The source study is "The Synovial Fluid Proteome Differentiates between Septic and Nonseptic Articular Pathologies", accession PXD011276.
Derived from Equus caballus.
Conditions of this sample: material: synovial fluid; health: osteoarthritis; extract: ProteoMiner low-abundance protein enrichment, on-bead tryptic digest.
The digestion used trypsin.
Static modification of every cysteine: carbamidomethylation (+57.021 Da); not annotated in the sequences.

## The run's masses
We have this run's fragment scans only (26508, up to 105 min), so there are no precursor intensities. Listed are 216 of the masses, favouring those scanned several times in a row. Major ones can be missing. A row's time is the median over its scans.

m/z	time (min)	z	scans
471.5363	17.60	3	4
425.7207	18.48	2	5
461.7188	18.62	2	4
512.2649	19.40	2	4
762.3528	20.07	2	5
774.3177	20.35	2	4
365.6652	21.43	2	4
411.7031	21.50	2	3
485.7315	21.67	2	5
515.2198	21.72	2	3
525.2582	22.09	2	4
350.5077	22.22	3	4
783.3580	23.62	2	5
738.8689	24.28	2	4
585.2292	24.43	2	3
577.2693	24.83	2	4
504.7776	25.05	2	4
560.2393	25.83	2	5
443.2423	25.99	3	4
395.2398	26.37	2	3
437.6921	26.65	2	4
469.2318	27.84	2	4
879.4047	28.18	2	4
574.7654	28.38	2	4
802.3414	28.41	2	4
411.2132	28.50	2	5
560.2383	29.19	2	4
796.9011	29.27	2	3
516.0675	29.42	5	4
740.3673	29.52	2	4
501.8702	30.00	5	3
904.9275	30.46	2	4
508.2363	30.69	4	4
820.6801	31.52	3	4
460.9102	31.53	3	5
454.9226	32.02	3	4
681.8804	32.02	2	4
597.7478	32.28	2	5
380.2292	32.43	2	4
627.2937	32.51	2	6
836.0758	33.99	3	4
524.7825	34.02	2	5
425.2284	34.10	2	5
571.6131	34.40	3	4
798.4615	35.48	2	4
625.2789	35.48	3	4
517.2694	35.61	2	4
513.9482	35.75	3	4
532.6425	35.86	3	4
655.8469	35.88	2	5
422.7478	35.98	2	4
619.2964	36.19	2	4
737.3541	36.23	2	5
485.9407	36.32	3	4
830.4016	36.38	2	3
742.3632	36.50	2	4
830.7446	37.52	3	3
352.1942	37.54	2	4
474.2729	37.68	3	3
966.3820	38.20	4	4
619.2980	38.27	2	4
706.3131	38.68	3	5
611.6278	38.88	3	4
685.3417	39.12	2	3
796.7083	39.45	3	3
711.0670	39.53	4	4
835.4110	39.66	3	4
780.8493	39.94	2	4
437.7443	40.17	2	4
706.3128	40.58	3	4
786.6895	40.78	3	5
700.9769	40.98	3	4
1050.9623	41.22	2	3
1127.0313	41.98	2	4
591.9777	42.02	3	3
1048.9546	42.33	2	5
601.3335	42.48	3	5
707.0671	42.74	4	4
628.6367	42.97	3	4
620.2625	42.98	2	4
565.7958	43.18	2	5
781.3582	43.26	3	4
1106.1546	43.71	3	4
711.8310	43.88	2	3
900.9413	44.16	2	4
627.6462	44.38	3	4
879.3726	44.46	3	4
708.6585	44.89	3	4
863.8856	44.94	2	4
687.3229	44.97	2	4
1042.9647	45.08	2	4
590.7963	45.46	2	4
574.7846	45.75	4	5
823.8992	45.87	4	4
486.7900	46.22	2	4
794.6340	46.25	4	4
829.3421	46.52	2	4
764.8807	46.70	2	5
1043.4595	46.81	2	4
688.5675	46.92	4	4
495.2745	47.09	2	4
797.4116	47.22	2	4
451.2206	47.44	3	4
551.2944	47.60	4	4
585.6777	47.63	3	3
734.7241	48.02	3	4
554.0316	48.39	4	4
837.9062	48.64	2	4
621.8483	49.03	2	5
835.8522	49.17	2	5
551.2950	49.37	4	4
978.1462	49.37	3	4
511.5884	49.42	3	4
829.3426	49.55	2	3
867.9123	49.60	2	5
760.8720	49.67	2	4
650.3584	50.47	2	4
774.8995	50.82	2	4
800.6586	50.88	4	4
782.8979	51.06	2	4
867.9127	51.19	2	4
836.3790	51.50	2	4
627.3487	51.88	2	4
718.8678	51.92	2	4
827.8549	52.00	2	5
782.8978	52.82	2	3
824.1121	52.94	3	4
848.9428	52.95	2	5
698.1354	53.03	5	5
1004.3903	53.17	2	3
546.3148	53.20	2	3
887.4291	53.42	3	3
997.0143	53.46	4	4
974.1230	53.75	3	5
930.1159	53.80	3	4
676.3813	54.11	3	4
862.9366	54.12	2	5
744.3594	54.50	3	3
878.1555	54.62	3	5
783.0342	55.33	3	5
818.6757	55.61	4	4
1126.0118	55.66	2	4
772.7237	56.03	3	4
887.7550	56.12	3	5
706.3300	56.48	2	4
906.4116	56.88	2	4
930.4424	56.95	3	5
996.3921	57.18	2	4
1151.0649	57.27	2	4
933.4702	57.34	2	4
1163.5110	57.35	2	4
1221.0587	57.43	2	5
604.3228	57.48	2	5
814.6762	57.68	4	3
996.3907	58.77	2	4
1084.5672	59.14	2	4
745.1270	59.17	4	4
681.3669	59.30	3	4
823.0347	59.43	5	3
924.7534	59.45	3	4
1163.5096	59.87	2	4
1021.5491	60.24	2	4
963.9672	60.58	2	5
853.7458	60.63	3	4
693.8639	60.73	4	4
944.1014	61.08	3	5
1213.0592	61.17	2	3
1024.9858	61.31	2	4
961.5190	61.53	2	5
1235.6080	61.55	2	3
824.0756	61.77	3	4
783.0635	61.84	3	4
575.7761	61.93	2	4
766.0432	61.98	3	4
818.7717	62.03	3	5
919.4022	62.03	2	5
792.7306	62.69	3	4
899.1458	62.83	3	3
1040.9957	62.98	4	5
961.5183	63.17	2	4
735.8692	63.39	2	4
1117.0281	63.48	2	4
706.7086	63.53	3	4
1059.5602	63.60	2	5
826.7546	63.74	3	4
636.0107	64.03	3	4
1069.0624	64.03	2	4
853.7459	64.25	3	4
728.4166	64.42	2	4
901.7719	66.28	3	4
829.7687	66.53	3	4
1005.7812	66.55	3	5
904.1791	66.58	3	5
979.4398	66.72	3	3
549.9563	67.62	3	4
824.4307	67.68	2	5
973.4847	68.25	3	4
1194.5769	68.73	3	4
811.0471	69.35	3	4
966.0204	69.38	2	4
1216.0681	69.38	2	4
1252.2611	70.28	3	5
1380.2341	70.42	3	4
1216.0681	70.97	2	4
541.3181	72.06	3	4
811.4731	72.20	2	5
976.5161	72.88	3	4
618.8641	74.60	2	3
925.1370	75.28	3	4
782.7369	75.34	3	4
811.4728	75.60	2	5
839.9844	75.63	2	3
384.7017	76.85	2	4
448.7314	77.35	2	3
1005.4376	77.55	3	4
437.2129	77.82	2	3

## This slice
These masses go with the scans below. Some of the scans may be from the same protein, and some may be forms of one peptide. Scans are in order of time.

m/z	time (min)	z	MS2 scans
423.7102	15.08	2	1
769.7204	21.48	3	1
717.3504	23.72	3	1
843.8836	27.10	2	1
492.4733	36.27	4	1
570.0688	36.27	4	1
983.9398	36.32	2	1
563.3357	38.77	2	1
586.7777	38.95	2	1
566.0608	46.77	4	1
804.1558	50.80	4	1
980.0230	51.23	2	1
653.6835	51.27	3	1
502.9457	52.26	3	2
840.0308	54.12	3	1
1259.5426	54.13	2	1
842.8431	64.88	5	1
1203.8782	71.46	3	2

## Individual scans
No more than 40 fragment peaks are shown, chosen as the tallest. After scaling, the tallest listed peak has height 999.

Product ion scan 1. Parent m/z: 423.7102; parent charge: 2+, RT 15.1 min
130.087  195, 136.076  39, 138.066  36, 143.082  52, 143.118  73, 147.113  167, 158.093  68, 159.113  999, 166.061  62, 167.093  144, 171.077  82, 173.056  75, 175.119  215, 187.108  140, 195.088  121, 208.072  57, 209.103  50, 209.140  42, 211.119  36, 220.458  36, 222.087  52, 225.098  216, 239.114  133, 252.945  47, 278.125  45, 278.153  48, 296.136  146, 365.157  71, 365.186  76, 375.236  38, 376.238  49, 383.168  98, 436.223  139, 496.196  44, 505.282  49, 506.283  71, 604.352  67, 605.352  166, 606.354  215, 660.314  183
Matched peaks: 147.113 y1, 278.153 y2, 365.186 y3, 436.223 y4, 660.314 y6, 187.108 b2, 130.087 y1-NH3, 159.113 a2, 209.103 int HA, 225.098 int SH, 278.125 int SHA-H2O, 296.136 int SHA, 383.168 int SHAS
First choice: SVSHASMK (almost certain)
From: Coagulation factor IX (F9, F6RFT9)

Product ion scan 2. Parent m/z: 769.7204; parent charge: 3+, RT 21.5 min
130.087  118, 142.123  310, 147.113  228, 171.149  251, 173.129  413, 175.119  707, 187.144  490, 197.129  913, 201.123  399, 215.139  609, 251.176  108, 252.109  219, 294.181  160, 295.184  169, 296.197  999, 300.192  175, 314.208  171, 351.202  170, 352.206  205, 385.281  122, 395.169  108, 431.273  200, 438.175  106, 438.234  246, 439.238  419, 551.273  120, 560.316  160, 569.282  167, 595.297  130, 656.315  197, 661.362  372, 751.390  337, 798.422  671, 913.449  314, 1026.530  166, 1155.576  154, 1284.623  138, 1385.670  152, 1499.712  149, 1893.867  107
Matched peaks: 175.119 y1, 431.273 y3, 560.316 y4, 661.362 y5, 798.422 y6, 913.449 y7, 1026.530 y8, 1155.576 y9, 1284.623 y10, 1385.670 y11, 1499.712 y12, 1893.867 y16, 215.139 b2, 314.208 b3, 569.282 y9-H2O++, 197.129 b2-H2O, 296.197 b3-H2O, 187.144 a2, 173.129 int TV-CO, 201.123 int TV, 252.109 int HN, 300.192 int TVV, 395.169 int AGEH, 438.175 int GEHN
First choice: ITVVAGEHNTEEIDHTEQKR at M+1 (almost certain)
From: Coagulation factor IX (F9, F6RFT9)

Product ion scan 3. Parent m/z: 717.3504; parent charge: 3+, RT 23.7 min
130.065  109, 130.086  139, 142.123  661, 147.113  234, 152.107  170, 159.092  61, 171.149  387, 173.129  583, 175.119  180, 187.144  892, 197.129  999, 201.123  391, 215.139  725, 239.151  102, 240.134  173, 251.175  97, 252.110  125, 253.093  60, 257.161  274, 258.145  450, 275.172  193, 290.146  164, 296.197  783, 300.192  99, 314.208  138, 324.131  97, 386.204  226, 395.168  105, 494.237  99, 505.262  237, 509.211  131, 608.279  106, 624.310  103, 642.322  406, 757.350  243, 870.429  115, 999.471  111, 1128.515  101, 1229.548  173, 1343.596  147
Matched peaks: 147.113 y1, 275.172 y2, 505.262 y4, 642.322 y5, 757.350 y6, 870.429 y7, 999.471 y8, 1128.515 y9, 1343.596 y11, 215.139 b2, 314.208 b3, 130.086 y1-NH3, 257.161 y2-H2O, 258.145 y2-NH3, 386.204 y3-H2O, 624.310 y5-H2O, 197.129 b2-H2O, 296.197 b3-H2O, 187.144 a2, 173.129 int TV-CO, 201.123 int TV, 252.110 int HN, 253.093 int DH, 300.192 int TVV, 324.131 int GEH, 395.168 int AGEH
First choice: ITVVAGEHNTEEIDHTEQK (almost certain)
From: Coagulation factor IX (F9, F6RFT9)

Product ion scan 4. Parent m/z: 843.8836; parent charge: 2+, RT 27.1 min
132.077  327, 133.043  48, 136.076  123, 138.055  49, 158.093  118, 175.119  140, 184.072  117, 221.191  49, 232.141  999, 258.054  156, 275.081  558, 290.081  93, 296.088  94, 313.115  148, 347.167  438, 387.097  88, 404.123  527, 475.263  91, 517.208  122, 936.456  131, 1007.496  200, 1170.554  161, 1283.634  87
Matched peaks: 175.119 y1, 232.141 y2, 347.167 y3, 475.263 y4, 936.456 y8, 1007.496 y9, 1170.554 y10, 1283.634 y11, 275.081 b2, 404.123 b3, 517.208 b4, 158.093 y1-NH3, 258.054 b2-NH3, 387.097 b3-NH3, 290.081 int CE, 133.043 imm. C(cam), 136.076 imm. Y
First choice: NCELYATCSIKN[Deamidated]GR (almost certain)
From: Coagulation factor IX (F9, F6RFT9)

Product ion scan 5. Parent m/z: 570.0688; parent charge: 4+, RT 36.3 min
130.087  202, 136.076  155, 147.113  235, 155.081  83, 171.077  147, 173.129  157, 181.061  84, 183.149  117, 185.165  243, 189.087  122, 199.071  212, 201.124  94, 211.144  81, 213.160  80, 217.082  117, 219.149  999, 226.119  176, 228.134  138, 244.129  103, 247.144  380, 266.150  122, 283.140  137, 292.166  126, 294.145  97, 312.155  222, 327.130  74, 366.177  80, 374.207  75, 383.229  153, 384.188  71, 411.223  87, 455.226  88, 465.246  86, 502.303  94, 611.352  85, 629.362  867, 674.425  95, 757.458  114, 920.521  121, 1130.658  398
Matched peaks: 147.113 y1, 629.362 y6, 757.458 y7, 920.521 y8, 1130.658 y10, 217.082 b2, 130.087 y1-NH3, 611.352 y6-H2O, 199.071 b2-H2O, 312.155 b3-H2O, 411.223 b4-H2O, 189.087 a2, 155.081 int PG, 173.129 int SL-CO, 183.149 int PI-CO, 185.165 int LV-CO, 201.124 int SL, 211.144 int PI, 213.160 int LV, 219.149 int VF-CO, 228.134 int VQ, 244.129 int DK, 247.144 int VF, 283.140 int PGQ, 292.166 int YK, 374.207 int PIY, 384.188 int PGQT, 502.303 int KPIY, 136.076 imm. Y
First choice: ESLVFVQTDKPIYKPGQTVK (highly likely)
From: Alpha-2-macroglobulin (A2M, F6RI47)

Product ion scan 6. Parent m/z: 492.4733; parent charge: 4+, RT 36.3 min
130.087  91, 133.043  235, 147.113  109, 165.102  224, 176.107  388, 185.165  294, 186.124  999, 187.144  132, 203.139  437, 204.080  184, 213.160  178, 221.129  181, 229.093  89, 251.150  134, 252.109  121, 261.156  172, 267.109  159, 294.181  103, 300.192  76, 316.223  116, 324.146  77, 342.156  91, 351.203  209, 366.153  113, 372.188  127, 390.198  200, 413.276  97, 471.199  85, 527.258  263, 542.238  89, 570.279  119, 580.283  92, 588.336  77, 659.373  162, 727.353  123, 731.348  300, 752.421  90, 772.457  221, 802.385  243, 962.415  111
Matched peaks: 147.113 y1, 261.156 y3, 390.198 y4, 527.258 y5, 731.348 y7, 802.385 y8, 962.415 y9, 727.353 b6, 130.087 y1-NH3, 186.124 y2-H2O, 372.188 y4-H2O, 221.129 a2, 342.156 int GFH, 366.153 int HNN, 471.199 int GFHE, 133.043 imm. C(cam)
First choice: FTIHNNMFCAGFHEGGK (almost certain)
From: Coagulation factor IX (F9, F6RFT9)

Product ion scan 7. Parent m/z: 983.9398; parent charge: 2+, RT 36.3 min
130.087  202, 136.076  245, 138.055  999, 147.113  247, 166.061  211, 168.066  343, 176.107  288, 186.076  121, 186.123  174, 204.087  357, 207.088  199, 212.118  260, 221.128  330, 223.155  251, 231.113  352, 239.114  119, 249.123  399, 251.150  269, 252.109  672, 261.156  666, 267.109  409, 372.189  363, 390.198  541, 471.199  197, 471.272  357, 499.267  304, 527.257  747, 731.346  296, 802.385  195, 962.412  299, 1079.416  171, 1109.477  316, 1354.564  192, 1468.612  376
The same neutral mass as scan 6, in a different charge state and at about the same time. Recurring here: scan 6's y1, y3, y4, y5, y7, y8 and y9.
Matched peaks: 147.113 y1, 261.156 y3, 390.198 y4, 527.257 y5, 731.346 y7, 802.385 y8, 962.412 y9, 1109.477 y10, 1354.564 y12, 1468.612 y13, 249.123 b2, 499.267 b4, 130.087 y1-NH3, 186.123 y2-H2O, 372.189 y4-H2O, 231.113 b2-H2O, 221.128 a2, 471.272 a4, 223.155 int IH-CO, 239.114 int HE-CO, 251.150 int IH, 252.109 int HN, 267.109 int HE, 471.199 int GFHE
First choice: FTIHNNMFCAGFHEGGK (almost certain)
From: Coagulation factor IX (F9, F6RFT9)

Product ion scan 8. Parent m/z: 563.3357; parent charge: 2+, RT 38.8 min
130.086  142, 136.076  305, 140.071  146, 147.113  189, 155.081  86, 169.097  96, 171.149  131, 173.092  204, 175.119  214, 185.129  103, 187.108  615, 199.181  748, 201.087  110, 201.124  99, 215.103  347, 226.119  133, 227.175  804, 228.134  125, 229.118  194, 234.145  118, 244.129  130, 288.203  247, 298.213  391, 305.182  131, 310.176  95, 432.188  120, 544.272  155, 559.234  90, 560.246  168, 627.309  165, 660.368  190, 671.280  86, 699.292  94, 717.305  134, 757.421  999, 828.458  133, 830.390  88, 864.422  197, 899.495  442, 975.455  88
Matched peaks: 175.119 y1, 288.203 y2, 660.368 y6, 757.421 y7, 828.458 y8, 899.495 y9, 227.175 b2, 298.213 b3, 199.181 a2, 155.081 int PG, 169.097 int AP, 185.129 int LA, 187.108 int SV, 201.124 int VE-CO, 226.119 int APG, 229.118 int VE, 244.129 int GSV
First choice: LLAAPGSVELR (almost certain)
From: Alpha-2-macroglobulin (A2M, F6RI47)

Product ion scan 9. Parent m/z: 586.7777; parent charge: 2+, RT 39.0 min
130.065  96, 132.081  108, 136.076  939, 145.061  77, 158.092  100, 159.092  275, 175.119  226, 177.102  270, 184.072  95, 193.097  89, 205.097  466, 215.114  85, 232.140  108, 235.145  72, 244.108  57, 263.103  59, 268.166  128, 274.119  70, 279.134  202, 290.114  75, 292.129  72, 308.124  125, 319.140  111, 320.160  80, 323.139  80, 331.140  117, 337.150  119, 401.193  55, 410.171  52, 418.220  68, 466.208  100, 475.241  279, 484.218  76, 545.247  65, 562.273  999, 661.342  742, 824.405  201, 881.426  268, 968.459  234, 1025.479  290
Matched peaks: 175.119 y1, 232.140 y2, 418.220 y3, 475.241 y4, 562.273 y5, 661.342 y6, 824.405 y7, 881.426 y8, 968.459 y9, 1025.479 y10, 205.097 b2, 292.129 b3, 158.092 y1-NH3, 215.114 y2-NH3, 401.193 y3-NH3, 545.247 y5-NH3, 274.119 b3-H2O, 331.140 b4-H2O, 177.102 a2, 145.061 int GS, 244.108 int GW, 290.114 int SGY-H2O, 308.124 int SGY, 320.160 int GYV, 136.076 imm. Y, 159.092 imm. W
First choice: FGSGYVSGWGR (almost certain)
From: Coagulation factor IX (F9, F6RFT9)

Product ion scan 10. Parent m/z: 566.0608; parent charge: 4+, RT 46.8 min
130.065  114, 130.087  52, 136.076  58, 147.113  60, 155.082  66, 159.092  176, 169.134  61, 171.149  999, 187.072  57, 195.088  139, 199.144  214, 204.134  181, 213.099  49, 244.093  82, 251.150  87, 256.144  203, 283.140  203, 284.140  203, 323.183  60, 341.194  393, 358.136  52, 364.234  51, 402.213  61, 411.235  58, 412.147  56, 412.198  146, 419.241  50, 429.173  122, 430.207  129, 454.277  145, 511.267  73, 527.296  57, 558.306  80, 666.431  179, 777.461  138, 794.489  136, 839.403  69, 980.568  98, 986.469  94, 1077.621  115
Matched peaks: 147.113 y1, 204.134 y2, 341.194 y3, 454.277 y4, 666.431 y6, 794.489 y7, 980.568 y8, 1077.621 y9, 199.144 b2, 130.087 y1-NH3, 323.183 y3-H2O, 777.461 y7-NH3, 171.149 a2, 155.082 int PG, 187.072 int GE, 195.088 int HG, 244.093 int EN, 251.150 int LH, 256.144 int PW-CO, 283.140 int PGQ, 284.140 int PW, 358.136 int GGEN, 364.234 int LLH, 411.235 int NAKP, 412.198 int PWQ, 430.207 int PGQF, 511.267 int PWQV, 527.296 int WQVL, 159.092 imm. W
First choice: VVGGENAKPGQFPWQVLLHGK (highly likely)
From: Coagulation factor IX (F9, F6RFT9)

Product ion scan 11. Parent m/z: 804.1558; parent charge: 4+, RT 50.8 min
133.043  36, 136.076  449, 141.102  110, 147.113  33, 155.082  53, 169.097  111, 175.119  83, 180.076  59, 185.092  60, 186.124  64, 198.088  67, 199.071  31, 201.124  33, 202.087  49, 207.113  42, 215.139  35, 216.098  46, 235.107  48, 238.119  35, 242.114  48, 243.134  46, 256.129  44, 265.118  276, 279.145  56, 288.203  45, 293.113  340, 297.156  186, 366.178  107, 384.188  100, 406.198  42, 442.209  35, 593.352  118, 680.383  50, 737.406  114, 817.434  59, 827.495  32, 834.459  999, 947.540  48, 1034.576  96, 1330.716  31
Matched peaks: 175.119 y1, 288.203 y2, 593.352 y5, 680.383 y6, 737.406 y7, 834.459 y8, 947.540 y9, 1034.576 y10, 1330.716 y13, 293.113 b2, 406.198 b3, 817.434 y8-NH3, 265.118 a2, 141.102 int PA-CO, 155.082 int PG, 169.097 int PA, 185.092 int SP, 198.088 int QS-H2O, 201.124 int LS, 207.113 int SF-CO, 215.139 int EI-CO, 216.098 int QS, 235.107 int SF, 238.119 int SPA-H2O, 242.114 int PGS, 243.134 int EI, 256.129 int SPA, 297.156 int PAQ, 384.188 int SPAQ, 133.043 imm. C(cam), 136.076 imm. Y
First choice: YEIENCLANKVDLSFSPAQSLPGSPAHLR (highly likely)
From: Alpha-2-macroglobulin (A2M, F6RI47)

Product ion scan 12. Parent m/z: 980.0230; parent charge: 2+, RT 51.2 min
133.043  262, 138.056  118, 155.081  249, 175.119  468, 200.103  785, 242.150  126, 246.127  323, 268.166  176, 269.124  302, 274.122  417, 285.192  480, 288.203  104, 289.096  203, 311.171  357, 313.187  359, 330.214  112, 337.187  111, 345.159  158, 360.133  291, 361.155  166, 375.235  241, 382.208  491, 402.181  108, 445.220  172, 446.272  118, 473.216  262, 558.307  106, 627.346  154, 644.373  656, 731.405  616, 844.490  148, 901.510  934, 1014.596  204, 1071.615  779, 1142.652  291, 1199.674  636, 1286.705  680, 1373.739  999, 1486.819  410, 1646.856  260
Matched peaks: 175.119 y1, 288.203 y2, 375.235 y3, 446.272 y4, 644.373 y6, 731.405 y7, 844.490 y8, 901.510 y9, 1014.596 y10, 1071.615 y11, 1142.652 y12, 1199.674 y13, 1286.705 y14, 1373.739 y15, 1486.819 y16, 1646.856 y17, 200.103 b3, 313.187 b4, 473.216 b5, 627.346 y6-NH3, 285.192 a4, 445.220 a5, 242.150 int GAL, 246.127 int LC-CO, 274.122 int LC, 345.159 int ALC, 361.155 int CLS, 402.181 int GALC, 133.043 imm. C(cam)
First choice: AGALCLSSGAGLGLSPTASLR (almost certain)
From: Alpha-2-macroglobulin (A2M, F6RI47)

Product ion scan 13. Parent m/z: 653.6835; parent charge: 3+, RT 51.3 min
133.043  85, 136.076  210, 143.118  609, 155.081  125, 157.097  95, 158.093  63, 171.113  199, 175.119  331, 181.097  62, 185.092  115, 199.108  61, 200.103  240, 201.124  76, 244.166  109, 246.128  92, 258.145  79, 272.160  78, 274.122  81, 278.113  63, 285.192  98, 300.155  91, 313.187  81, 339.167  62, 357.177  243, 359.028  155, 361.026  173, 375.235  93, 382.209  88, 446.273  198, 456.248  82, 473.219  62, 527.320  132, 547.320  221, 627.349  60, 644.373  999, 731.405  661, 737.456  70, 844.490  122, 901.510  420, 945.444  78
The same neutral mass as scan 12, at another charge and at about the same time. Recurring here: that scan's b5, y1, y3, y4, y6, y7, y8 and y9.
Matched peaks: 175.119 y1, 375.235 y3, 446.273 y4, 547.320 y5, 644.373 y6, 731.405 y7, 844.490 y8, 901.510 y9, 200.103 b3, 313.187 b4, 473.219 b5, 945.444 b11, 158.093 y1-NH3, 627.349 y6-NH3, 285.192 a4, 143.118 int GL-CO, 157.097 int SP-CO, 171.113 int GL, 181.097 int PT-H2O, 185.092 int SP, 199.108 int PT, 201.124 int LS, 246.128 int LC-CO, 258.145 int GLS, 272.160 int ASL, 274.122 int LC, 357.177 int SPTA, 133.043 imm. C(cam)
First choice: AGALCLSSGAGLGLSPTASLR (almost certain)
From: Alpha-2-macroglobulin (A2M, F6RI47)

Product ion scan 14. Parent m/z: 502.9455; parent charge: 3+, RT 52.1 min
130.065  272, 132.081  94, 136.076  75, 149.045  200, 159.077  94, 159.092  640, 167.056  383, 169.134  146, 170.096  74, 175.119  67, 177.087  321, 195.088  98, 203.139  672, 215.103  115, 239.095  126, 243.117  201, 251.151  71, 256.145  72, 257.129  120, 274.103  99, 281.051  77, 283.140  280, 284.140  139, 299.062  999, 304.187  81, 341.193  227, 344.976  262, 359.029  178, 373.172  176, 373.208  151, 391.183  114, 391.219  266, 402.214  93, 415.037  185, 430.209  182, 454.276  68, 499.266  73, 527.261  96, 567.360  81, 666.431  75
Relative to scan 10, the neutral mass is about 754.40 Da lighter. Recurring here: that scan's y3, y4 and y6.
Matched peaks: 341.193 y3, 454.276 y4, 567.360 y5, 666.431 y6, 283.140 b3, 430.209 b4, 527.261 b5, 402.214 a4, 499.266 a5, 159.092 imm. W
First choice: PGQFPWQVLLHGK (almost certain)
From: Coagulation factor IX (F9, F6RFT9)

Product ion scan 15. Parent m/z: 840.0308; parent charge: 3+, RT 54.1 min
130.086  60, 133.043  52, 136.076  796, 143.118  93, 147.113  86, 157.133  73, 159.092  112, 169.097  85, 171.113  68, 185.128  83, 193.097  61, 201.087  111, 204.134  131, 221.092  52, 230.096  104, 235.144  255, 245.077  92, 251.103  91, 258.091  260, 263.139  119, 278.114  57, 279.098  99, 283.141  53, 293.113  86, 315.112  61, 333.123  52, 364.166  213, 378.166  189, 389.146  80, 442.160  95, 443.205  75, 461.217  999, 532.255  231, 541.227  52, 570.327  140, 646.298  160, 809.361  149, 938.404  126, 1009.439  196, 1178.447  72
Matched peaks: 147.113 y1, 204.134 y2, 364.166 y3, 461.217 y4, 532.255 y5, 646.298 y6, 809.361 y7, 938.404 y8, 1009.439 y9, 263.139 b2, 378.166 b3, 541.227 b4, 1178.447 b9, 130.086 y1-NH3, 443.205 y4-H2O, 235.144 a2, 157.133 int AI-CO, 169.097 int AP, 185.128 int AI, 201.087 int AE, 230.096 int PC-CO, 245.077 int DE, 251.103 int YD-CO, 258.091 int PC, 278.114 int YN, 279.098 int YD, 283.141 int NAP, 293.113 int YE, 315.112 int PCG, 442.160 int YDY, 133.043 imm. C(cam), 136.076 imm. Y
First choice: VYDYYETDEFAIAEYNAPCGK (almost certain)
From: Alpha-2-macroglobulin (A2M, F6RI47)

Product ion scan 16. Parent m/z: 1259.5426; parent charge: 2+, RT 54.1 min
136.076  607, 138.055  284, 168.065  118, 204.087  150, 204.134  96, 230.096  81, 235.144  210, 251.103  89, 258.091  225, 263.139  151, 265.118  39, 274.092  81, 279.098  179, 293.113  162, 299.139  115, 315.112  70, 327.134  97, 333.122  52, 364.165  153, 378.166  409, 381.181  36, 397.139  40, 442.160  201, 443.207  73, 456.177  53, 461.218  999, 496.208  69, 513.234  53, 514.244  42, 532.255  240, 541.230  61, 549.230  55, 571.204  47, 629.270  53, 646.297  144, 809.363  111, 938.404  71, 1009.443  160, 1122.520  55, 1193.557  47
Same neutral mass as scan 15, in a different charge state and at about the same time. Shared peaks include that scan's y2, y3, y4, y5, y6, y7, y8 and y9.
Matched peaks: 204.134 y2, 364.165 y3, 461.218 y4, 532.255 y5, 646.297 y6, 809.363 y7, 938.404 y8, 1009.443 y9, 1122.520 y10, 1193.557 y11, 263.139 b2, 378.166 b3, 541.230 b4, 443.207 y4-H2O, 629.270 y6-NH3, 235.144 a2, 513.234 a4, 230.096 int PC-CO, 251.103 int YD-CO, 258.091 int PC, 265.118 int YE-CO, 279.098 int YD, 293.113 int YE, 299.139 int YY-CO, 315.112 int PCG, 327.134 int YY, 442.160 int YDY, 456.177 int YYE, 571.204 int DYYE, 136.076 imm. Y
First choice: VYDYYETDEFAIAEYNAPCGK (almost certain)
From: Alpha-2-macroglobulin (A2M, F6RI47)

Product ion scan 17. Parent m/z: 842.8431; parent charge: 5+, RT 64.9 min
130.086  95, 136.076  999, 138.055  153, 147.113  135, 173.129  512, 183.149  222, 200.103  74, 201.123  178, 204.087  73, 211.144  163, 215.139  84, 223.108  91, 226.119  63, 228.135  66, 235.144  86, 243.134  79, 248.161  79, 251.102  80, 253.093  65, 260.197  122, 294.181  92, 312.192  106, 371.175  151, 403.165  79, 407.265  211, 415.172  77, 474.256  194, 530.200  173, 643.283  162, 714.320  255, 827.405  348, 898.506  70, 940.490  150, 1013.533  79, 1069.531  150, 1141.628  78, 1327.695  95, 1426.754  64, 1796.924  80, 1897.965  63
Matched peaks: 147.113 y1, 260.197 y2, 407.265 y3, 898.506 y7, 1013.533 y8, 1141.628 y9, 1327.695 y11, 1426.754 y12, 1796.924 y15, 1897.965 y16, 415.172 b3, 530.200 b4, 643.283 b5, 714.320 b6, 827.405 b7, 940.490 b8, 1069.531 b9, 130.086 y1-NH3, 173.129 int VT-CO, 183.149 int PL-CO, 201.123 int VT, 211.144 int PL, 215.139 int LT, 223.108 int SY-CO, 228.135 int LN, 243.134 int LE, 251.102 int SY, 253.093 int HD, 294.181 int PLT-H2O, 312.192 int PLT, 371.175 int PIC, 136.076 imm. Y
First choice: YNHDIALLELDKPLTLNSYVTPICVADKDYTNIFLK (highly likely)
From: Coagulation factor IX (F9, F6RFT9)

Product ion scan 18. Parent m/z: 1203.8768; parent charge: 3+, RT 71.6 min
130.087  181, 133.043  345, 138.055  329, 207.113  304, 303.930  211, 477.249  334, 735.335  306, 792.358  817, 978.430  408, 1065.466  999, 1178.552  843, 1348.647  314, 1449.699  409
Matched peaks: 477.249 y4, 735.335 y6, 792.358 y7, 978.430 y8, 1065.466 y9, 1178.552 y10, 1348.647 y12, 1449.699 y13, 130.087 y1-NH3, 133.043 imm. C(cam)
First choice: DSCQGDSGGPHVTEVEGTSFLTGIISWGEECAVK (about even)
From: Coagulation factor IX (F9, F6RFT9), if the peptide is right

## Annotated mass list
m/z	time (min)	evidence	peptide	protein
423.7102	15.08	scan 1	SVSHASMK	Coagulation factor IX (F6RFT9)
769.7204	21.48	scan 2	ITVVAGEHNTEEIDHTEQKR at M+1	Coagulation factor IX (F6RFT9)
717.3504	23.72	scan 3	ITVVAGEHNTEEIDHTEQK	Coagulation factor IX (F6RFT9)
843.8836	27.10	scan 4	NCELYATCSIKN[Deamidated]GR	Coagulation factor IX (F6RFT9)
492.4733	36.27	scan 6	FTIHNNMFCAGFHEGGK	Coagulation factor IX (F6RFT9)
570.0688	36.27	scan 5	ESLVFVQTDKPIYKPGQTVK	A2M
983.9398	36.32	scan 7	FTIHNNMFCAGFHEGGK	Coagulation factor IX (F6RFT9)
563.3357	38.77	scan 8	LLAAPGSVELR	A2M
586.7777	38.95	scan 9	FGSGYVSGWGR	Coagulation factor IX (F6RFT9)
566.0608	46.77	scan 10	VVGGENAKPGQFPWQVLLHGK	Coagulation factor IX (F6RFT9)
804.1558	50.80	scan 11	YEIENCLANKVDLSFSPAQSLPGSPAHLR	A2M
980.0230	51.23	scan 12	AGALCLSSGAGLGLSPTASLR	A2M
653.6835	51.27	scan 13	AGALCLSSGAGLGLSPTASLR	A2M
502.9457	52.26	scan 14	PGQFPWQVLLHGK	Coagulation factor IX (F6RFT9)
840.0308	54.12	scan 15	VYDYYETDEFAIAEYNAPCGK	A2M
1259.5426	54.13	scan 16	VYDYYETDEFAIAEYNAPCGK	A2M
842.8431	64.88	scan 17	YNHDIALLELDKPLTLNSYVTPICVADKDYTNIFLK	Coagulation factor IX (F6RFT9)
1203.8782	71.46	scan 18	DSCQGDSGGPHVTEVEGTSFLTGIISWGEECAVK (uncertain)	Coagulation factor IX (F6RFT9), if the peptide is right

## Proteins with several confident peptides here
- Scans 1, 2, 3, 4, 6, 7, 9, 10, 14 and 17: 9 peptides of Coagulation factor IX (F9, F6RFT9). These scans cover residues 127-140, 182-189, 223-243, 271-290, 308-354 and 384-400 of its 457 residues. Scan 18 may belong here too.
- Scans 5, 8, 11, 12, 13, 15 and 16: 5 peptides of Alpha-2-macroglobulin (A2M, F6RI47). These scans cover residues 126-145, 558-586, 705-715, 770-790 and 1451-1471 of its 1476 residues.